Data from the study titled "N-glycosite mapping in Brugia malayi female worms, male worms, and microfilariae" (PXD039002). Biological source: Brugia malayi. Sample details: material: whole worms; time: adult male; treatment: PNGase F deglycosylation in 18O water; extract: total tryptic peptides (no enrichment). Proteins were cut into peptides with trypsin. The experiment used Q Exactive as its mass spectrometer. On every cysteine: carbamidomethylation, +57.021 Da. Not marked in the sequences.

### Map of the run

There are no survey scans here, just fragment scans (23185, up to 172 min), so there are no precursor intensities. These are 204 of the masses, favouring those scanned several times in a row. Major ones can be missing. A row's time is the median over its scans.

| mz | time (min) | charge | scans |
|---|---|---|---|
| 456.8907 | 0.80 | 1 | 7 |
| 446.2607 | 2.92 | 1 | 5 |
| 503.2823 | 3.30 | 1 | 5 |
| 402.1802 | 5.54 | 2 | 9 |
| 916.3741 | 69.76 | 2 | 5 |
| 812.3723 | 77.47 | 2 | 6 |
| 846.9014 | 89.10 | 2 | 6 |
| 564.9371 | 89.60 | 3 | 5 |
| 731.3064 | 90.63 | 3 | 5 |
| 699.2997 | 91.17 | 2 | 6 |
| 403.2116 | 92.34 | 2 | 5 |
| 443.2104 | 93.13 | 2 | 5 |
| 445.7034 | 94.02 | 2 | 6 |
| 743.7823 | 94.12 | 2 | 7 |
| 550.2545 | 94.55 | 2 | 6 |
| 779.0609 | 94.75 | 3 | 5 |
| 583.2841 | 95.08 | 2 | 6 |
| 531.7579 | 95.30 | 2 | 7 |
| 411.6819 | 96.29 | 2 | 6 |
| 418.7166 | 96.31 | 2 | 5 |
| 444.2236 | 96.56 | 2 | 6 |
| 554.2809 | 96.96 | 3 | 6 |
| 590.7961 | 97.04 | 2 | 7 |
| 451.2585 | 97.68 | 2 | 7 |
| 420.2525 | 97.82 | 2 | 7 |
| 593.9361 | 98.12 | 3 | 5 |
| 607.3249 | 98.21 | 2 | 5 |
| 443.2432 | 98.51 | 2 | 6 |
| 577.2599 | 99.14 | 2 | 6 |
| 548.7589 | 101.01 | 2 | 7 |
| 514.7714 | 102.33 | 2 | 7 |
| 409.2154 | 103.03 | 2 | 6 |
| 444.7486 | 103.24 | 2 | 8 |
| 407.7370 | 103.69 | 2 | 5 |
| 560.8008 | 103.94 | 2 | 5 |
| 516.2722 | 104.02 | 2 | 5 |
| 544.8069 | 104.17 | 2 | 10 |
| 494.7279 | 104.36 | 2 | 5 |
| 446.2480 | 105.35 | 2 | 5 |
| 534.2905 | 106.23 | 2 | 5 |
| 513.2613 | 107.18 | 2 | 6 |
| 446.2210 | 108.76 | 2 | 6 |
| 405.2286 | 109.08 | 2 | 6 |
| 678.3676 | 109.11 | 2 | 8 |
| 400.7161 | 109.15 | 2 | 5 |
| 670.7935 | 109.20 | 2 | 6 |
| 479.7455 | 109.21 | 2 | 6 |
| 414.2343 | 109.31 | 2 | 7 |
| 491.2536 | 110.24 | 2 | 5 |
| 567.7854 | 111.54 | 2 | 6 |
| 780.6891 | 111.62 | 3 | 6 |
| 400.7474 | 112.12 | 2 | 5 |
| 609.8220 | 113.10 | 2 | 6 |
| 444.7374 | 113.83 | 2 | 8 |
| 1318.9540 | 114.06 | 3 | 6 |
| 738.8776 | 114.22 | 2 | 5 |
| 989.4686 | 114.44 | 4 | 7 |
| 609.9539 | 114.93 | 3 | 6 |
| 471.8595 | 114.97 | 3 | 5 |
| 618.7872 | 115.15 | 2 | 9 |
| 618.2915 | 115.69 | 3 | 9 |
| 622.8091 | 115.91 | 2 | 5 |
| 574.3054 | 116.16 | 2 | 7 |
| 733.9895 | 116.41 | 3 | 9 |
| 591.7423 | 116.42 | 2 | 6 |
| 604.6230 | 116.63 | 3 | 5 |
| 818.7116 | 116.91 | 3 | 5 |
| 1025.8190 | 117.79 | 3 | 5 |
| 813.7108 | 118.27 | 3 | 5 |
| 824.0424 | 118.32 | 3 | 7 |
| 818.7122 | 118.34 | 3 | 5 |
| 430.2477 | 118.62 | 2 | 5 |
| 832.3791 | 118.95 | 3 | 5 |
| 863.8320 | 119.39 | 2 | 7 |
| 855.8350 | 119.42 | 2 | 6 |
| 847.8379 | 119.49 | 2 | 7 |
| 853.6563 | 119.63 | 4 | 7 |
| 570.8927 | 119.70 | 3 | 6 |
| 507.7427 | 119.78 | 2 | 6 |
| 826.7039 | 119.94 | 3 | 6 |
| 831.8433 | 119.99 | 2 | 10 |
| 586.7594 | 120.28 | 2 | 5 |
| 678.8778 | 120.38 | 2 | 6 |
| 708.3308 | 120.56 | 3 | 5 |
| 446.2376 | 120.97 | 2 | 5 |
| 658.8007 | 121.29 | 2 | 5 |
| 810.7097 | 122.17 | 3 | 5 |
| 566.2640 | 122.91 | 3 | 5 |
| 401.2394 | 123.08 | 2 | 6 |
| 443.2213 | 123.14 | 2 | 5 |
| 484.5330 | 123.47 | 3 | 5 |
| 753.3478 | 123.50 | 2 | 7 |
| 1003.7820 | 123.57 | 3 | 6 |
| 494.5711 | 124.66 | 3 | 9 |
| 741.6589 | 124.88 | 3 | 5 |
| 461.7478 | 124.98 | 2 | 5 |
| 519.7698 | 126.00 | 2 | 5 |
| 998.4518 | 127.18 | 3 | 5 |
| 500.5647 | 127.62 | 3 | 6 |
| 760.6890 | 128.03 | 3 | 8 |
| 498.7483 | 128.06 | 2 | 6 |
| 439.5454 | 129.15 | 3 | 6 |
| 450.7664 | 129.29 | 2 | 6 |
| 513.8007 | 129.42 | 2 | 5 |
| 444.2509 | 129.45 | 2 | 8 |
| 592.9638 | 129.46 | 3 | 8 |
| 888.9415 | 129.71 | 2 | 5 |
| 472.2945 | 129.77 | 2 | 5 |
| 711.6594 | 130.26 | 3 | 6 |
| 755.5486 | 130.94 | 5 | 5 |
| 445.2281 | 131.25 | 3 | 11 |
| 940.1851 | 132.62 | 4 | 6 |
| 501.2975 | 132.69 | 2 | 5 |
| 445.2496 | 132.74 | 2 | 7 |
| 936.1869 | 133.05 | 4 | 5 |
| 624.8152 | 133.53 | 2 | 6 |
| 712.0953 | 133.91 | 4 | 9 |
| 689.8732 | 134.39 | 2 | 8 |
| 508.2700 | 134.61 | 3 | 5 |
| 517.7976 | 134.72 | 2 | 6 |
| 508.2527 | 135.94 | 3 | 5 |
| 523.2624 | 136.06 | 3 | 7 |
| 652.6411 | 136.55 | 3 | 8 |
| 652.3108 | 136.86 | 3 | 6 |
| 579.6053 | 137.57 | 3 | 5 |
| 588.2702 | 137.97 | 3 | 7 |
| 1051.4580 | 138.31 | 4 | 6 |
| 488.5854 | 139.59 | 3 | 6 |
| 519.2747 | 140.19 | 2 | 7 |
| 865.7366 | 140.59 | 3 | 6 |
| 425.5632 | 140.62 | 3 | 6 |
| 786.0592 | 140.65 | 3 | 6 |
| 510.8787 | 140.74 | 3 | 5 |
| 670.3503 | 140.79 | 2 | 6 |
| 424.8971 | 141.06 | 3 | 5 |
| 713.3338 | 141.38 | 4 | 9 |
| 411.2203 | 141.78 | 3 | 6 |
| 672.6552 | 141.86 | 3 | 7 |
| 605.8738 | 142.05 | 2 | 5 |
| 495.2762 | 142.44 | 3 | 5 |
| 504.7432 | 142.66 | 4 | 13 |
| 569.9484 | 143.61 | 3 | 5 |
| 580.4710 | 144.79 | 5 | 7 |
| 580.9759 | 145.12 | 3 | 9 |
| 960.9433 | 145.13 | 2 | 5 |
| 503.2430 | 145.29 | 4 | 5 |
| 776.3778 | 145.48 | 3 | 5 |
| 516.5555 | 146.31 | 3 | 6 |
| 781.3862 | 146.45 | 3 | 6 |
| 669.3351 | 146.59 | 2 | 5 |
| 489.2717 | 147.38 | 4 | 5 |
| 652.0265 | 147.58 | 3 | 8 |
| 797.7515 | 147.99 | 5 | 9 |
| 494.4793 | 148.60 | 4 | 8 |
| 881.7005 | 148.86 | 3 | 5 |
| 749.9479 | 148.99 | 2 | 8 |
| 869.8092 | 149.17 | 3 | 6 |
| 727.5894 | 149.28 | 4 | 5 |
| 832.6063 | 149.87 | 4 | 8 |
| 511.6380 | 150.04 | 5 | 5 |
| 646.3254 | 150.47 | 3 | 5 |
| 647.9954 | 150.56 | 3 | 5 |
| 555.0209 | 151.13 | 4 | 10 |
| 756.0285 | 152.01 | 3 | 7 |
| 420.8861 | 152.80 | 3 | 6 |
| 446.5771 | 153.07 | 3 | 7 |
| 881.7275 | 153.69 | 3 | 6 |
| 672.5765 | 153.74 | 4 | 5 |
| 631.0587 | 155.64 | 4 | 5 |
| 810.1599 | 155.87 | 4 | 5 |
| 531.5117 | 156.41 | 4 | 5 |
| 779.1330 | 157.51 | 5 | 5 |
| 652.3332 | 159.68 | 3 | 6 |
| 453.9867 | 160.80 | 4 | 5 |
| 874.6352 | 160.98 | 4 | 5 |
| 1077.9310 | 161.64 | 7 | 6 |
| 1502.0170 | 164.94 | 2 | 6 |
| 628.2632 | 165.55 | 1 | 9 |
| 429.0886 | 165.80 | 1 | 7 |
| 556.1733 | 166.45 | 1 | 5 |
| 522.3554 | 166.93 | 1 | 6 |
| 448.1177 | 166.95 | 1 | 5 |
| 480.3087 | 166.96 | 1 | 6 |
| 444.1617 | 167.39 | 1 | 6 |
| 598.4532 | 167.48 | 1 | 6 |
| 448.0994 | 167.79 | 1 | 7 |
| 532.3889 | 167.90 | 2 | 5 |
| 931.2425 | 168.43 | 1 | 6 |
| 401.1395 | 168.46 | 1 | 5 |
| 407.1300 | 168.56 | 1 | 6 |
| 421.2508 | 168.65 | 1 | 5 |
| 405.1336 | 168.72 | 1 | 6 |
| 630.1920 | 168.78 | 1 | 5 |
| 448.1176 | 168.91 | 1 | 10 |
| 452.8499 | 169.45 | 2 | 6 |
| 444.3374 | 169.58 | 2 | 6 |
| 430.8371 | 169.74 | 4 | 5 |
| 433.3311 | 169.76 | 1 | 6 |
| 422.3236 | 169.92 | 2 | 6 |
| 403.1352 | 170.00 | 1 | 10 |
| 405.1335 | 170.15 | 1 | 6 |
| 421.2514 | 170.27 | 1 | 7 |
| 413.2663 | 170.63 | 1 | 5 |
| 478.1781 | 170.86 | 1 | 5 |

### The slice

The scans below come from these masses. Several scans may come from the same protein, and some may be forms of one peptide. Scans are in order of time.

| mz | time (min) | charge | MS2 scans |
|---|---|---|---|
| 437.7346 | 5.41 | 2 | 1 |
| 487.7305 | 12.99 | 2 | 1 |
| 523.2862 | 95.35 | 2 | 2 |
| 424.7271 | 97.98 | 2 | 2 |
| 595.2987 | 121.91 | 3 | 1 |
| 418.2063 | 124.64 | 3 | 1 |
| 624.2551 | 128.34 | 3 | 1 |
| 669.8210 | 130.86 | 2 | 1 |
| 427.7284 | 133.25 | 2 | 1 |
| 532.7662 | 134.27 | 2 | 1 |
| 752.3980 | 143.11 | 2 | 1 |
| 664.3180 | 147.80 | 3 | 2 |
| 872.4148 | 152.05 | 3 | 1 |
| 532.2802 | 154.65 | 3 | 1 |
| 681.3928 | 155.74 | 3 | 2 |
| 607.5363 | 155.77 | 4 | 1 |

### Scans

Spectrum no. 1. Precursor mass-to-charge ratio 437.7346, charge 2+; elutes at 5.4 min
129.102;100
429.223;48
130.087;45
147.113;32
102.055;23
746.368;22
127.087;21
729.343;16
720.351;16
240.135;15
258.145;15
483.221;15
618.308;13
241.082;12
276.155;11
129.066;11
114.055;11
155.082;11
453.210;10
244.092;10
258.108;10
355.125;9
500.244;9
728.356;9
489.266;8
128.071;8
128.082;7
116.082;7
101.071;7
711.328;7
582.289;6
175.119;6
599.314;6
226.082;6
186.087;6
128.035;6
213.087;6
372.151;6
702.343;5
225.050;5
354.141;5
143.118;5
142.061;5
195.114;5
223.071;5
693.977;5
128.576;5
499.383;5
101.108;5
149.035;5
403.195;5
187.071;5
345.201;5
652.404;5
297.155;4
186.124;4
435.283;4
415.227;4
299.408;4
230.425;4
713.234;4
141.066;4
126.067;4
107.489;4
Candidate peptides:
- KQENVEK, probability 99%
From: Calsequestrin (bma-csq-1, A0A0H5SQK7)
Fragment ions: 147.113: y1 | 276.155: y2 | 489.266: y4 | 618.308: y5 | 746.368: y6 | 500.244: b4 | 599.314: b5 | 728.356: b6 | 129.102: y1-H2O | 130.087: y1-NH3 | 258.145: y2-H2O | 729.343: y6-NH3 | 240.135: b2-NH3 | 483.221: b4-NH3 | 582.289: b5-NH3 | 711.328: b6-NH3 | 101.108: a1 | 429.223: prec-NH3(2+) | 226.082: int EN-H2O | 244.092: int EN | 258.108: int QE | 354.141: int QEN-H2O | 372.151: int QEN | 101.071: Imm-Q | 102.055: Imm-E

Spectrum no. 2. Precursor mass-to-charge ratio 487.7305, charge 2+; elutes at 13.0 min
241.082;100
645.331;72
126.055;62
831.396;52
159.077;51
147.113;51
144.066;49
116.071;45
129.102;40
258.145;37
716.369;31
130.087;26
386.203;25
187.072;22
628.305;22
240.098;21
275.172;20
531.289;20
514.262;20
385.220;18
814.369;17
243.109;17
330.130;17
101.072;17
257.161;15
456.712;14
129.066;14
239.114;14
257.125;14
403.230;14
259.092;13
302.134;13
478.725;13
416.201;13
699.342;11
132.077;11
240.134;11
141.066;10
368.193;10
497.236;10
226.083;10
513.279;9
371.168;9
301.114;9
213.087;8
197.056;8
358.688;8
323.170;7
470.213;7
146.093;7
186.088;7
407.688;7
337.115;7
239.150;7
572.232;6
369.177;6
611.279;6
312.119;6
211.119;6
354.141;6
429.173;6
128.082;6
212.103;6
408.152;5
Candidate peptides:
- (+42.01)-TDANQQQK, probability 99%
From: Eukaryotic initiation factor 4A (bma-inf-1, A0A0H5S3A6)
Fragment ions: 147.113: y1 | 275.172: y2 | 403.230: y3 | 531.289: y4 | 645.331: y5 | 323.170: y5(2+) | 716.369: y6 | 358.688: y6(2+) | 831.396: y7 | 416.201: y7(2+) | 144.066: b1 | 259.092: b2 | 330.130: b3 | 572.232: b5 | 129.102: y1-H2O | 130.087: y1-NH3 | 257.161: y2-H2O | 258.145: y2-NH3 | 385.220: y3-H2O | 386.203: y3-NH3 | 513.279: y4-H2O | 514.262: y4-NH3 | 628.305: y5-NH3 | 699.342: y6-NH3 | 814.369: y7-NH3 | 407.688: y7-NH3(2+) | 241.082: b2-H2O | 312.119: b3-H2O | 116.071: a1 | 302.134: a3 | 478.725: prec-H2O(2+) | 159.077: int DA-CO | 186.088: int AN | 187.072: int DA | 243.109: int NQ | 257.125: int QQ | 301.114: int DAN | 371.168: int NQQ | 429.173: int DANQ | 101.072: Imm-Q

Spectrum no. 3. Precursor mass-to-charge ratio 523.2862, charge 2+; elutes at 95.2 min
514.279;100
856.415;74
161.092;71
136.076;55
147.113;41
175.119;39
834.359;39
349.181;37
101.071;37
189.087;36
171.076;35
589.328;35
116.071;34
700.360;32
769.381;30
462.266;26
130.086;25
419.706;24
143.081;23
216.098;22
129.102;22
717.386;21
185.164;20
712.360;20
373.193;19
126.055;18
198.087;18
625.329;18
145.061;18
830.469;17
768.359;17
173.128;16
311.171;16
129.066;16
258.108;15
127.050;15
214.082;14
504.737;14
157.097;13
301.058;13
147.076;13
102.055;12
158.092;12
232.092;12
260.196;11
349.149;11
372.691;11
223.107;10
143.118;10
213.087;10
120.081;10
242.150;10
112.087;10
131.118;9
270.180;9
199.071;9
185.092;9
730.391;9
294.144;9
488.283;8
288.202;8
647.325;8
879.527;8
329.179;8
Candidate peptides:
- QSLQTNNIK, probability 99%
From: Eukaryotic initiation factor 4A (bma-inf-1, A0A0H5S3A6)
Fragment ions: 147.113: y1 | 260.196: y2 | 488.283: y4 | 589.328: y5 | 717.386: y6 | 830.469: y7 | 216.098: b2 | 329.179: b3 | 129.102: y1-H2O | 130.086: y1-NH3 | 700.360: y6-NH3 | 198.087: b2-H2O | 199.071: b2-NH3 | 311.171: b3-H2O | 768.359: b7-H2O | 101.071: a1 | 514.279: prec-H2O(2+)

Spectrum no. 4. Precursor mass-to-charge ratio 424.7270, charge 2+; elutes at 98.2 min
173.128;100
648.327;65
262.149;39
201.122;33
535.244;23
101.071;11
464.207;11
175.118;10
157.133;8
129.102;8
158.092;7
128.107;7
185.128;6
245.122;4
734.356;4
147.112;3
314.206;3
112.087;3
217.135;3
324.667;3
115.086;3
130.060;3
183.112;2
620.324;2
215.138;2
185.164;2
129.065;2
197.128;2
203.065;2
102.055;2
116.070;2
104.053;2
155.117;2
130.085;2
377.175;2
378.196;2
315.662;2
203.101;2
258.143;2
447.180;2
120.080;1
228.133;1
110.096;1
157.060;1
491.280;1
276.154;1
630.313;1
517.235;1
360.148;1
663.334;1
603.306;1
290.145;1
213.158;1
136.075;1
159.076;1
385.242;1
Candidate peptides:
- TVLASDSR, probability 99%
From: Calsequestrin (bma-csq-1, A0A0H5SQK7)
Fragment ions: 175.118: y1 | 262.149: y2 | 377.175: y3 | 464.207: y4 | 535.244: y5 | 648.327: y6 | 324.667: y6(2+) | 201.122: b2 | 314.206: b3 | 385.242: b4 | 158.092: y1-NH3 | 245.122: y2-NH3 | 360.148: y3-NH3 | 447.180: y4-NH3 | 517.235: y5-H2O | 630.313: y6-H2O | 315.662: y6-H2O(2+) | 183.112: b2-H2O | 173.128: a2 | 157.133: int LA-CO | 159.076: int AS | 185.128: int LA | 185.164: int VL-CO | 203.065: int SD | 213.158: int VL | 112.087: Imm-R-NH3

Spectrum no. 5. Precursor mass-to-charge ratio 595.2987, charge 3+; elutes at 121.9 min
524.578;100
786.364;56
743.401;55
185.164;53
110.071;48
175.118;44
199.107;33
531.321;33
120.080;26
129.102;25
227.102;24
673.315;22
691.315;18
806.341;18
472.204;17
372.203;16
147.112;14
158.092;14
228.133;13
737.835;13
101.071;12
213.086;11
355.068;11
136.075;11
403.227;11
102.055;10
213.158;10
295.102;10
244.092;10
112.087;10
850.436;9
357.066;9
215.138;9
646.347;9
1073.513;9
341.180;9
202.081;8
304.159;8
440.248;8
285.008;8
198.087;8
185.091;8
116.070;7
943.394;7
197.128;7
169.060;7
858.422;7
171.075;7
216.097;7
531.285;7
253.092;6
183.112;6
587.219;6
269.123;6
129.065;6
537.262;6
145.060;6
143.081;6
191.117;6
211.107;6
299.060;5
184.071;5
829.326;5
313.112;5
Candidate peptides:
- VIPEGGSASQDPDKVER, probability 99%
From: 2-oxoglutarate dehydrogenase, mitochondrial (bma-ogdh-1, A0A0H5S5J7)
Fragment ions: 175.118: y1 | 304.159: y2 | 403.227: y3 | 531.321: y4 | 646.347: y5 | 743.401: y6 | 372.203: y6(2+) | 858.422: y7 | 1073.513: y9 | 537.262: y9(2+) | 673.315: y13(2+) | 737.835: y14(2+) | 786.364: y15(2+) | 524.578: y15(3+) | 213.158: b2 | 158.092: y1-NH3 | 185.164: a2 | 184.071: int GGS-H2O | 198.087: int GSA-H2O | 202.081: int GGS | 216.097: int GSA | 244.092: int EGG | 341.180: int PDK | 440.248: int PDKV | 101.071: Imm-Q | 102.055: Imm-E | 112.087: Imm-R-NH3

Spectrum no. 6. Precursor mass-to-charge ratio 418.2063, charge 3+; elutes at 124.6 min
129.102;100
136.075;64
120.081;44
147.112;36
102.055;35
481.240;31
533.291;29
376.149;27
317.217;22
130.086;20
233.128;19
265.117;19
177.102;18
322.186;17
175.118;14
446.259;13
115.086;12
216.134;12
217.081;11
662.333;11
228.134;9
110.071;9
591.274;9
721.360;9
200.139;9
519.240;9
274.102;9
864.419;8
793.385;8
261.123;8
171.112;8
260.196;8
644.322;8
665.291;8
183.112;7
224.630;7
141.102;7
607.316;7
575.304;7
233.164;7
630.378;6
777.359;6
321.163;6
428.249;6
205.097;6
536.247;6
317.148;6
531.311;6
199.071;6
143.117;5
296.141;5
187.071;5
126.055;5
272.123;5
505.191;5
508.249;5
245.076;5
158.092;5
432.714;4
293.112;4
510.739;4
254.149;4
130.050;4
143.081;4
Candidate peptides:
- SKPYDESEGLK, probability 99%
From: Bm1194 (Bm1194, A0A0J9XPN8)
Fragment ions: 147.112: y1 | 260.196: y2 | 317.217: y3 | 446.259: y4 | 533.291: y5 | 662.333: y6 | 777.359: y7 | 519.240: y9(2+) | 216.134: b2 | 591.274: b5 | 296.141: b5(2+) | 129.102: y1-H2O | 130.086: y1-NH3 | 428.249: y4-H2O | 644.322: y6-H2O | 274.102: int SEG | 376.149: int PYD | 505.191: int PYDE | 102.055: Imm-E | 136.075: Imm-Y

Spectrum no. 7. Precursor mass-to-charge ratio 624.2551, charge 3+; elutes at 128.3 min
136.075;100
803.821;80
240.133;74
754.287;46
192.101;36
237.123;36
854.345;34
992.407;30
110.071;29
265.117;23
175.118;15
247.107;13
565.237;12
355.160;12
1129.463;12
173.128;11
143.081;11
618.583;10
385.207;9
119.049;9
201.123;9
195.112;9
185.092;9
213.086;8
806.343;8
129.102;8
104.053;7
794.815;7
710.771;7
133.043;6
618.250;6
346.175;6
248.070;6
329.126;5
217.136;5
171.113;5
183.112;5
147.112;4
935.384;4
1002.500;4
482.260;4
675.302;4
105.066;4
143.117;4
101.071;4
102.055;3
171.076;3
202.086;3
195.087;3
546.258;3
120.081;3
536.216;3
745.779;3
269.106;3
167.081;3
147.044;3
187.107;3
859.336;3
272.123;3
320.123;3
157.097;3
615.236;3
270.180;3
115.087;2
Candidate peptides:
- YTVSCMHGEMEQNER, probability 99%
From: Eukaryotic initiation factor 4A (bma-inf-1, A0A0H5S3A6)
Fragment ions: 175.118: y1 | 546.258: y4 | 675.302: y5 | 806.343: y6 | 935.384: y7 | 992.407: y8 | 1129.463: y9 | 565.237: y9(2+) | 710.771: y11(2+) | 754.287: y12(2+) | 803.821: y13(2+) | 536.216: y13(3+) | 854.345: y14(2+) | 265.117: b2 | 745.779: y12-NH3(2+) | 794.815: y13-H2O(2+) | 247.107: b2-H2O | 346.175: b3-H2O | 237.123: a2 | 618.250: prec-H2O(3+) | 618.583: prec-NH3(3+) | 173.128: int TV-CO | 183.112: int TV-H2O | 187.107: int VS | 195.087: int HG | 201.123: int TV | 248.070: int SC | 269.106: int MH | 101.071: Imm-Q | 102.055: Imm-E | 104.053: Imm-M | 110.071: Imm-H | 133.043: Imm-C(cam) | 136.075: Imm-Y

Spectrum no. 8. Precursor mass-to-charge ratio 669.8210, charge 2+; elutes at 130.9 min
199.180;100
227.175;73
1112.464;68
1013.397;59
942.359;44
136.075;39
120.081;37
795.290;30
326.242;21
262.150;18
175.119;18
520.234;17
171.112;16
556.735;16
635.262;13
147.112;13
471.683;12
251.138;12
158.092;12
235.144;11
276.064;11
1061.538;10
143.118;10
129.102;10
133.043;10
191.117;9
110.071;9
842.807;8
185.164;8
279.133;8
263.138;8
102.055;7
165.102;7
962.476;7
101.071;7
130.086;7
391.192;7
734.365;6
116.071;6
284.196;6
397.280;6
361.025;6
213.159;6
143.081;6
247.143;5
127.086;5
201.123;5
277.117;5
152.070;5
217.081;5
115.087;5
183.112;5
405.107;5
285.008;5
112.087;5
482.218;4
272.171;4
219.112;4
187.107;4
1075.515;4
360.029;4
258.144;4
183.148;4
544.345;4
Candidate peptides:
- LIVAFCDEESR, probability 99%
From: Calsequestrin (bma-csq-1, A0A0H5SQK7)
Fragment ions: 175.119: y1 | 262.150: y2 | 391.192: y3 | 520.234: y4 | 635.262: y5 | 795.290: y6 | 942.359: y7 | 471.683: y7(2+) | 1013.397: y8 | 1112.464: y9 | 556.735: y9(2+) | 227.175: b2 | 326.242: b3 | 397.280: b4 | 544.345: b5 | 158.092: y1-NH3 | 199.180: a2 | 143.118: int VA-CO | 171.112: int VA | 185.164: int IV-CO | 191.117: int AF-CO | 213.159: int IV | 217.081: int ES | 219.112: int AF | 276.064: int CD | 284.196: int IVA | 405.107: int CDE | 102.055: Imm-E | 112.087: Imm-R-NH3 | 120.081: Imm-F | 133.043: Imm-C(cam)

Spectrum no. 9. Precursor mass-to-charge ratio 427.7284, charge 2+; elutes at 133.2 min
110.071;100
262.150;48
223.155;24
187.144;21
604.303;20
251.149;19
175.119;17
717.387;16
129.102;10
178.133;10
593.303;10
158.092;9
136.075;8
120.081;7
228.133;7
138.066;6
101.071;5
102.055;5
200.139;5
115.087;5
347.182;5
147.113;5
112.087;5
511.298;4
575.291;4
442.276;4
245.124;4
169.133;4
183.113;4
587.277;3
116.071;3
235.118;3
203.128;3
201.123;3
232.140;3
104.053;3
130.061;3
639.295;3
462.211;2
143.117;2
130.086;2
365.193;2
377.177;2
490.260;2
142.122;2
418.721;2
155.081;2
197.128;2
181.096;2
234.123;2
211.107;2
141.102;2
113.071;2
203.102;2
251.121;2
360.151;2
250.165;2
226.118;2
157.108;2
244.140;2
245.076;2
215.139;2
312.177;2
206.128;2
Candidate peptides:
- HLNLDSR, probability 99%
From: 2-oxoglutarate dehydrogenase, mitochondrial (bma-ogdh-1, A0A0H5S5J7)
Fragment ions: 175.119: y1 | 262.150: y2 | 377.177: y3 | 490.260: y4 | 604.303: y5 | 717.387: y6 | 251.149: b2 | 365.193: b3 | 593.303: b5 | 157.108: y1-H2O | 158.092: y1-NH3 | 244.140: y2-H2O | 245.124: y2-NH3 | 360.151: y3-NH3 | 587.277: y5-NH3 | 347.182: b3-H2O | 575.291: b5-H2O | 223.155: a2 | 418.721: prec-H2O(2+) | 200.139: int LN-CO | 228.133: int LN | 110.071: Imm-H | 112.087: Imm-R-NH3

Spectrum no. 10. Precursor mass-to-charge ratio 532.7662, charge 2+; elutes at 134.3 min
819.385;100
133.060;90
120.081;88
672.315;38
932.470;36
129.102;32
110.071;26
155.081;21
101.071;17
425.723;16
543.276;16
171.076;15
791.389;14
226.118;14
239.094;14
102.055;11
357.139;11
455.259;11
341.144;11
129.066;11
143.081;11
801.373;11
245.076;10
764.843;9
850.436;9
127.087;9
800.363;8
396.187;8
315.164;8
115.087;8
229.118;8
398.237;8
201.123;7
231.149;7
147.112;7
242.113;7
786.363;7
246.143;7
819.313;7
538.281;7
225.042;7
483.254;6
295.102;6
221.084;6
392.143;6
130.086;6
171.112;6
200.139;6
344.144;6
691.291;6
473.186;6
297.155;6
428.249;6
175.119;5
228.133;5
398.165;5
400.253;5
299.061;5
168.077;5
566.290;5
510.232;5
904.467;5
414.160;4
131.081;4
Candidate peptides:
- KADLDEFIGG, probability 99%
From: 2-oxoglutarate dehydrogenase, mitochondrial (bma-ogdh-1, A0A0H5S5J7)
Fragment ions: 133.060: y2 | 246.143: y3 | 200.139: b2 | 315.164: b3 | 428.249: b4 | 543.276: b5 | 672.315: b6 | 819.385: b7 | 932.470: b8 | 228.133: y3-H2O | 297.155: b3-H2O | 801.373: b7-H2O | 400.253: a4 | 791.389: a7 | 171.112: int IG | 201.123: int DL-CO | 229.118: int DL | 245.076: int DE | 344.144: int DLD | 392.143: int DEF | 473.186: int DLDE | 102.055: Imm-E | 120.081: Imm-F

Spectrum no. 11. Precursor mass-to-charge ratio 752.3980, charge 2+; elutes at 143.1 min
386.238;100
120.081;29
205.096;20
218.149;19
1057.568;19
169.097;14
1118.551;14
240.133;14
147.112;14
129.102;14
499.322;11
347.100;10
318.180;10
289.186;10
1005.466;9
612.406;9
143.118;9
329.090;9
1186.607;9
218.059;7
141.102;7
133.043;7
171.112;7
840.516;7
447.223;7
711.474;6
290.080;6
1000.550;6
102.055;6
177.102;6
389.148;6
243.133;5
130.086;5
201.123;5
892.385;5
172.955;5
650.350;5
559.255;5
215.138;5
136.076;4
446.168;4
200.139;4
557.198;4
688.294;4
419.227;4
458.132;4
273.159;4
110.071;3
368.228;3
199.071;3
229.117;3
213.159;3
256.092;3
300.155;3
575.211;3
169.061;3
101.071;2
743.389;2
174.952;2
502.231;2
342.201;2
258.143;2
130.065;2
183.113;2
Candidate peptides:
- FGLEGCEVLIPAAK, probability 99%
From: 2-oxoglutarate dehydrogenase, mitochondrial (bma-ogdh-1, A0A0H5S5J7)
Fragment ions: 147.112: y1 | 218.149: y2 | 289.186: y3 | 386.238: y4 | 499.322: y5 | 612.406: y6 | 711.474: y7 | 840.516: y8 | 1000.550: y9 | 1057.568: y10 | 1186.607: y11 | 650.350: y12(2+) | 205.096: b2 | 318.180: b3 | 447.223: b4 | 892.385: b8 | 1005.466: b9 | 1118.551: b10 | 129.102: y1-H2O | 130.086: y1-NH3 | 200.139: y2-H2O | 201.123: y2-NH3 | 368.228: y4-H2O | 177.102: a2 | 419.227: a4 | 743.389: prec-H2O(2+) | 141.102: int PA-CO | 143.118: int GL-CO | 169.097: int PA | 171.112: int GL | 213.159: int VL | 215.138: int LE-CO | 218.059: int GC | 229.117: int EV | 240.133: int PAA | 243.133: int LE | 290.080: int CE | 300.155: int GLE | 329.090: int EGC-H2O | 342.201: int EVL | 347.100: int EGC | 389.148: int CEV | 446.168: int GCEV | 502.231: int CEVL | 102.055: Imm-E | 120.081: Imm-F | 133.043: Imm-C(cam)

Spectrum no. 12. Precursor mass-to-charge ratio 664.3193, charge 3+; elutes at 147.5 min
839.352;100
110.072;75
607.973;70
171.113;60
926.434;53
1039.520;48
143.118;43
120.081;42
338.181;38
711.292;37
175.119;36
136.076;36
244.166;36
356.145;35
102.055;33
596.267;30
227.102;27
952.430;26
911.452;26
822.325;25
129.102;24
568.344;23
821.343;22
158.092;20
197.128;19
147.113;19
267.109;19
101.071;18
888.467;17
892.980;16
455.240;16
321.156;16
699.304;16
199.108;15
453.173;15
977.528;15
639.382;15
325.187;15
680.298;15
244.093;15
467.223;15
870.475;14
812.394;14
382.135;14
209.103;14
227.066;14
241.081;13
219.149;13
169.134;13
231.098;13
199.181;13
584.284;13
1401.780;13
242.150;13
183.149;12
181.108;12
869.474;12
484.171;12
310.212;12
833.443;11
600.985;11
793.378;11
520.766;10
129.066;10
Candidate peptides:
- FVAHEDLNLIQDEEYR, probability 99%
From: Bm1194 (Bm1194, A0A0J9XPN8)
Fragment ions: 175.119: y1 | 338.181: y2 | 467.223: y3 | 596.267: y4 | 711.292: y5 | 839.352: y6 | 952.430: y7 | 455.240: b4 | 584.284: b5 | 699.304: b6 | 812.394: b7 | 926.434: b8 | 1039.520: b9 | 158.092: y1-NH3 | 321.156: y2-NH3 | 821.343: y6-H2O | 822.325: y6-NH3 | 219.149: a2 | 143.118: int VA-CO | 171.113: int VA | 181.108: int AH-CO | 209.103: int AH | 242.150: int IQ | 244.093: int QD | 267.109: int HE | 382.135: int HED | 453.173: int AHED | 101.071: Imm-Q | 102.055: Imm-E | 110.072: Imm-H | 120.081: Imm-F | 136.076: Imm-Y

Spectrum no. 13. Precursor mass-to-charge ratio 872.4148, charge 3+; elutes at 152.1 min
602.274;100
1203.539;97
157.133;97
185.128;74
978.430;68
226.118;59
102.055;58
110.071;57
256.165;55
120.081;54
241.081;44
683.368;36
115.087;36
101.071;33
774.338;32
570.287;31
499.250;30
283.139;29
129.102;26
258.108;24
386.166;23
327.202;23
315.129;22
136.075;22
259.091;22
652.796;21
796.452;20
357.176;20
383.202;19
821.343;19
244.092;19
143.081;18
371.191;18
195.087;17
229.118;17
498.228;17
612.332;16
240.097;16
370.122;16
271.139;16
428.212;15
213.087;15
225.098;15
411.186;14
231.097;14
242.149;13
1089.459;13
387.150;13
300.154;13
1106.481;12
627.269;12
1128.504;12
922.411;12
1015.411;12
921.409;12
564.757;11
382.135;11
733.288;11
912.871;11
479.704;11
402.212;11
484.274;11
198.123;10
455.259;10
Candidate peptides:
- AIAAQDLIQEEETPQGFFEDHGLG, probability 99%
From: AP complex subunit sigma (bma-aps-1, A0A0J9XRQ0)
Fragment ions: 383.202: y4 | 498.228: y5 | 627.269: y6 | 774.338: y7 | 921.409: y8 | 978.430: y9 | 1106.481: y10 | 1203.539: y11 | 602.274: y11(2+) | 652.796: y12(2+) | 185.128: b2 | 256.165: b3 | 327.202: b4 | 455.259: b5 | 570.287: b6 | 683.368: b7 | 796.452: b8 | 1089.459: y10-NH3 | 157.133: a2 | 115.087: int AA-CO | 143.081: int AA | 195.087: int HG | 198.123: int PQ-CO | 213.087: int ET-H2O | 226.118: int PQ | 229.118: int DL | 231.097: int ET | 240.097: int QE-H2O | 241.081: int EE-H2O | 242.149: int IQ | 244.092: int QD | 258.108: int QE | 259.091: int EE | 271.139: int AAQ | 283.139: int PQG | 315.129: int AQD | 357.176: int QDL | 371.191: int IQE | 382.135: int EDH | 386.166: int AAQD | 387.150: int QEE | 428.212: int AQDL | 484.274: int LIQE | 101.071: Imm-Q | 102.055: Imm-E | 110.071: Imm-H | 120.081: Imm-F | 922.411: y8+i

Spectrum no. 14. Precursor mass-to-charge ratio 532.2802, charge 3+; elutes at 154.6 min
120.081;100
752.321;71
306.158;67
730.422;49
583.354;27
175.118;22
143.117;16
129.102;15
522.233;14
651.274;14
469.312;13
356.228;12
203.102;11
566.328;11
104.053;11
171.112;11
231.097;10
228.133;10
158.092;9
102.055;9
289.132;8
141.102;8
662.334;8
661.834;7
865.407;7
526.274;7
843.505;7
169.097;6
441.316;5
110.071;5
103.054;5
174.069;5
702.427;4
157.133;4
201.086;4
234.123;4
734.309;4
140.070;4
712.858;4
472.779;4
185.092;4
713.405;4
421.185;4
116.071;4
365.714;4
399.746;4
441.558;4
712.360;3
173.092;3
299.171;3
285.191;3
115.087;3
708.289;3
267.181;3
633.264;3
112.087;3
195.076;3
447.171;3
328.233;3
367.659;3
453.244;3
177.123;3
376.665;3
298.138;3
Candidate peptides:
- KGVAINFITETDMR, probability 99%
From: Eukaryotic initiation factor 4A (bma-inf-1, A0A0H5S3A6)
Fragment ions: 175.118: y1 | 306.158: y2 | 421.185: y3 | 522.233: y4 | 651.274: y5 | 752.321: y6 | 376.665: y6(2+) | 865.407: y7 | 285.191: b3 | 356.228: b4 | 469.312: b5 | 583.354: b6 | 730.422: b7 | 365.714: b7(2+) | 843.505: b8 | 472.779: b9(2+) | 158.092: y1-NH3 | 289.132: y2-NH3 | 633.264: y5-H2O | 734.309: y6-H2O | 367.659: y6-H2O(2+) | 169.097: b2-NH3 | 267.181: b3-H2O | 566.328: b6-NH3 | 328.233: a4 | 441.316: a5 | 702.427: a7 | 526.274: prec-H2O(3+) | 143.117: int VA-CO | 171.112: int VA | 203.102: int TE-CO | 228.133: int IN | 231.097: int TE | 299.171: int AIN | 447.171: int TETD | 102.055: Imm-E | 104.053: Imm-M | 112.087: Imm-R-NH3 | 120.081: Imm-F

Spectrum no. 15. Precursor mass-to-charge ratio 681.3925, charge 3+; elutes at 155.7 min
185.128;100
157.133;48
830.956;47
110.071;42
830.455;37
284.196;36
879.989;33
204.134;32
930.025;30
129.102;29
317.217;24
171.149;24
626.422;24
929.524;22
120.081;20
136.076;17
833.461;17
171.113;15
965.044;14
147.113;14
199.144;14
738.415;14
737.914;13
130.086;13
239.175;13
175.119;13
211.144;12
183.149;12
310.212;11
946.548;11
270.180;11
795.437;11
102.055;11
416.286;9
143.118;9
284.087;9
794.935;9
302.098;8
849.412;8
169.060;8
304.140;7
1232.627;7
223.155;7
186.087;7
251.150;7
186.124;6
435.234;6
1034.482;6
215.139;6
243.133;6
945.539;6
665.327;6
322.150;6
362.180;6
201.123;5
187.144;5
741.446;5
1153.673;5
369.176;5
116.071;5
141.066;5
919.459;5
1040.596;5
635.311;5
Candidate peptides:
- IAVVANPSHLEAVDPIVLGK, probability 99%
From: 2-oxoglutarate dehydrogenase, mitochondrial (bma-ogdh-1, A0A0H5S5J7)
Fragment ions: 147.113: y1 | 204.134: y2 | 317.217: y3 | 416.286: y4 | 626.422: y6 | 741.446: y7 | 1040.596: y10 | 1153.673: y11 | 737.914: y14(2+) | 794.935: y15(2+) | 830.455: y16(2+) | 879.989: y17(2+) | 929.524: y18(2+) | 965.044: y19(2+) | 185.128: b2 | 284.196: b3 | 129.102: y1-H2O | 130.086: y1-NH3 | 186.124: y2-H2O | 157.133: a2 | 143.118: int AV-CO | 171.113: int AV | 171.149: int VV-CO | 183.149: int PI-CO | 186.087: int AN | 199.144: int VV | 211.144: int PI | 215.139: int LE-CO | 223.155: int HL-CO | 243.133: int LE | 251.150: int HL | 270.180: int AVV | 304.140: int PSH-H2O | 310.212: int PIV | 322.150: int PSH | 435.234: int PSHL | 635.311: int PSHLEA | 102.055: Imm-E | 110.071: Imm-H | 738.415: y14(2+)+i | 795.437: y15(2+)+i | 830.956: y16(2+)+i | 930.025: y18(2+)+i

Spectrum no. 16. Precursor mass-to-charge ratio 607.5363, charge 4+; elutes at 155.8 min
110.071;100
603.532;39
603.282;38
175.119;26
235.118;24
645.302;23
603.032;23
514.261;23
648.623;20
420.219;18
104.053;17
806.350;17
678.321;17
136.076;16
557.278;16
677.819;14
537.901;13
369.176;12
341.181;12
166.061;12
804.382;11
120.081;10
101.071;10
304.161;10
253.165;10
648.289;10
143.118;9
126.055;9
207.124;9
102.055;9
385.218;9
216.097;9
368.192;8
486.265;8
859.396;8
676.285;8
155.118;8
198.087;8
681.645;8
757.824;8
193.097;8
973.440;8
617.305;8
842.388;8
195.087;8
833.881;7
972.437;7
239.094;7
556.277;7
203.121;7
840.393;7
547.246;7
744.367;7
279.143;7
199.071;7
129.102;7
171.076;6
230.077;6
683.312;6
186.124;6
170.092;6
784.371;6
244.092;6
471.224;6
Candidate peptides:
- QSGLVMSLPHGYEGMGPEHSSAR, probability 90%
From: 2-oxoglutarate dehydrogenase, mitochondrial (bma-ogdh-1, A0A0H5S5J7)
Fragment ions: 175.119: y1 | 420.219: y4 | 557.278: y5 | 279.143: y5(2+) | 840.393: y8 | 757.824: y14(2+) | 806.350: y15(2+) | 537.901: y15(3+) | 648.289: y18(3+) | 216.097: b2 | 198.087: b2-H2O | 199.071: b2-NH3 | 368.192: b4-H2O | 369.176: b4-NH3 | 101.071: a1 | 603.032: prec-H2O(4+) | 603.282: prec-NH3(4+) | 195.087: int HG | 207.124: int PH-CO | 235.118: int PH | 102.055: Imm-E | 104.053: Imm-M | 110.071: Imm-H | 136.076: Imm-Y | 603.532: prec-NH3(4+)+i | 648.623: y18(3+)+i

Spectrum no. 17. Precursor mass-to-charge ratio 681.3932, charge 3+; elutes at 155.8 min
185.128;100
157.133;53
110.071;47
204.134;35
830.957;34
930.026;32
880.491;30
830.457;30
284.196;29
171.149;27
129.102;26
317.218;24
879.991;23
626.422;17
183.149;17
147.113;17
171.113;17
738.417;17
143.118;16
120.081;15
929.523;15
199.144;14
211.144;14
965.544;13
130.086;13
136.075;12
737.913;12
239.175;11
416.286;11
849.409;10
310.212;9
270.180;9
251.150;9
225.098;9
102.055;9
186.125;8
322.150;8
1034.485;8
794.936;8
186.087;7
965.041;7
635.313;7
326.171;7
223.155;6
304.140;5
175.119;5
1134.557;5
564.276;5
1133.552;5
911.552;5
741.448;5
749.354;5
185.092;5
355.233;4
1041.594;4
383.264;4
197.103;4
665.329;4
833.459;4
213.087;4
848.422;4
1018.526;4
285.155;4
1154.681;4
Same precursor as scan 15 and at about the same time. Shared peaks include scan 15's y6, y7, y14(2+), y15(2+), y16(2+), y17(2+), y18(2+) and y19(2+).
Candidate peptides:
- IAVVANPSHLEAVDPIVLGK, probability 99%
From: 2-oxoglutarate dehydrogenase, mitochondrial (bma-ogdh-1, A0A0H5S5J7)
Fragment ions: 147.113: y1 | 204.134: y2 | 317.218: y3 | 416.286: y4 | 626.422: y6 | 741.448: y7 | 911.552: y9 | 737.913: y14(2+) | 794.936: y15(2+) | 830.457: y16(2+) | 879.991: y17(2+) | 929.523: y18(2+) | 965.041: y19(2+) | 185.128: b2 | 284.196: b3 | 383.264: b4 | 129.102: y1-H2O | 130.086: y1-NH3 | 186.125: y2-H2O | 157.133: a2 | 143.118: int AV-CO | 171.113: int AV | 171.149: int VV-CO | 183.149: int PI-CO | 185.092: int PS | 186.087: int AN | 197.103: int SH-CO | 199.144: int VV | 211.144: int PI | 213.087: int DP | 223.155: int HL-CO | 225.098: int SH | 251.150: int HL | 270.180: int AVV | 285.155: int VAN | 304.140: int PSH-H2O | 310.212: int PIV | 322.150: int PSH | 326.171: int DPI | 564.276: int PSHLE | 635.313: int PSHLEA | 102.055: Imm-E | 110.071: Imm-H | 738.417: y14(2+)+i | 830.957: y16(2+)+i | 880.491: y17(2+)+i | 930.026: y18(2+)+i | 965.544: y19(2+)+i

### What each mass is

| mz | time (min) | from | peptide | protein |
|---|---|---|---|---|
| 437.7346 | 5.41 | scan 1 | KQENVEK | bma-csq-1 |
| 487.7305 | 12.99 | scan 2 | (+42.01)-TDANQQQK | bma-inf-1 |
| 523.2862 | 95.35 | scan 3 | QSLQTNNIK | bma-inf-1 |
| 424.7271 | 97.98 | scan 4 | TVLASDSR | bma-csq-1 |
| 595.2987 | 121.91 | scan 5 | VIPEGGSASQDPDKVER | bma-ogdh-1 |
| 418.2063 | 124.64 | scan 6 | SKPYDESEGLK | Bm1194 (A0A0J9XPN8) |
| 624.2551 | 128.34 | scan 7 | YTVSCMHGEMEQNER | bma-inf-1 |
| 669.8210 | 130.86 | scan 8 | LIVAFCDEESR | bma-csq-1 |
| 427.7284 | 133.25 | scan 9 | HLNLDSR | bma-ogdh-1 |
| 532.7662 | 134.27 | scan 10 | KADLDEFIGG | bma-ogdh-1 |
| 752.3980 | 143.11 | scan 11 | FGLEGCEVLIPAAK | bma-ogdh-1 |
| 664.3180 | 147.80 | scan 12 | FVAHEDLNLIQDEEYR | Bm1194 (A0A0J9XPN8) |
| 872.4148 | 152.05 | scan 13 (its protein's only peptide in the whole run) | AIAAQDLIQEEETPQGFFEDHGLG | bma-aps-1 (rests on one peptide) |
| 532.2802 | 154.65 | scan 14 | KGVAINFITETDMR | bma-inf-1 |
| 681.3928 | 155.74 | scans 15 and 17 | IAVVANPSHLEAVDPIVLGK | bma-ogdh-1 |
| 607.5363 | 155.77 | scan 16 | QSGLVMSLPHGYEGMGPEHSSAR | bma-ogdh-1 |

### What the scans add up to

- Scans 1, 4 and 8: 3 peptides of Calsequestrin (bma-csq-1, A0A0H5SQK7). These scans cover residues 56-63, 112-118 and 280-290 of its 419 residues.
- Scans 2, 3, 7 and 14: 4 peptides of Eukaryotic initiation factor 4A (bma-inf-1, A0A0H5S3A6). These scans cover residues 2-9, 178-186, 306-320 and 378-391 of its 415 residues.
- Scans 5, 9, 10, 11, 15, 16 and 17: 6 peptides of 2-oxoglutarate dehydrogenase, mitochondrial (bma-ogdh-1, A0A0H5S5J7). These scans cover residues 282-295, 371-390, 771-793, 885-901, 919-925 and 1020-1029 of its 1029 residues.
- Scans 6 and 12: 2 peptides of Bm1194 (Bm1194, A0A0J9XPN8). These scans cover residues 19-34 and 130-140 of its 247 residues.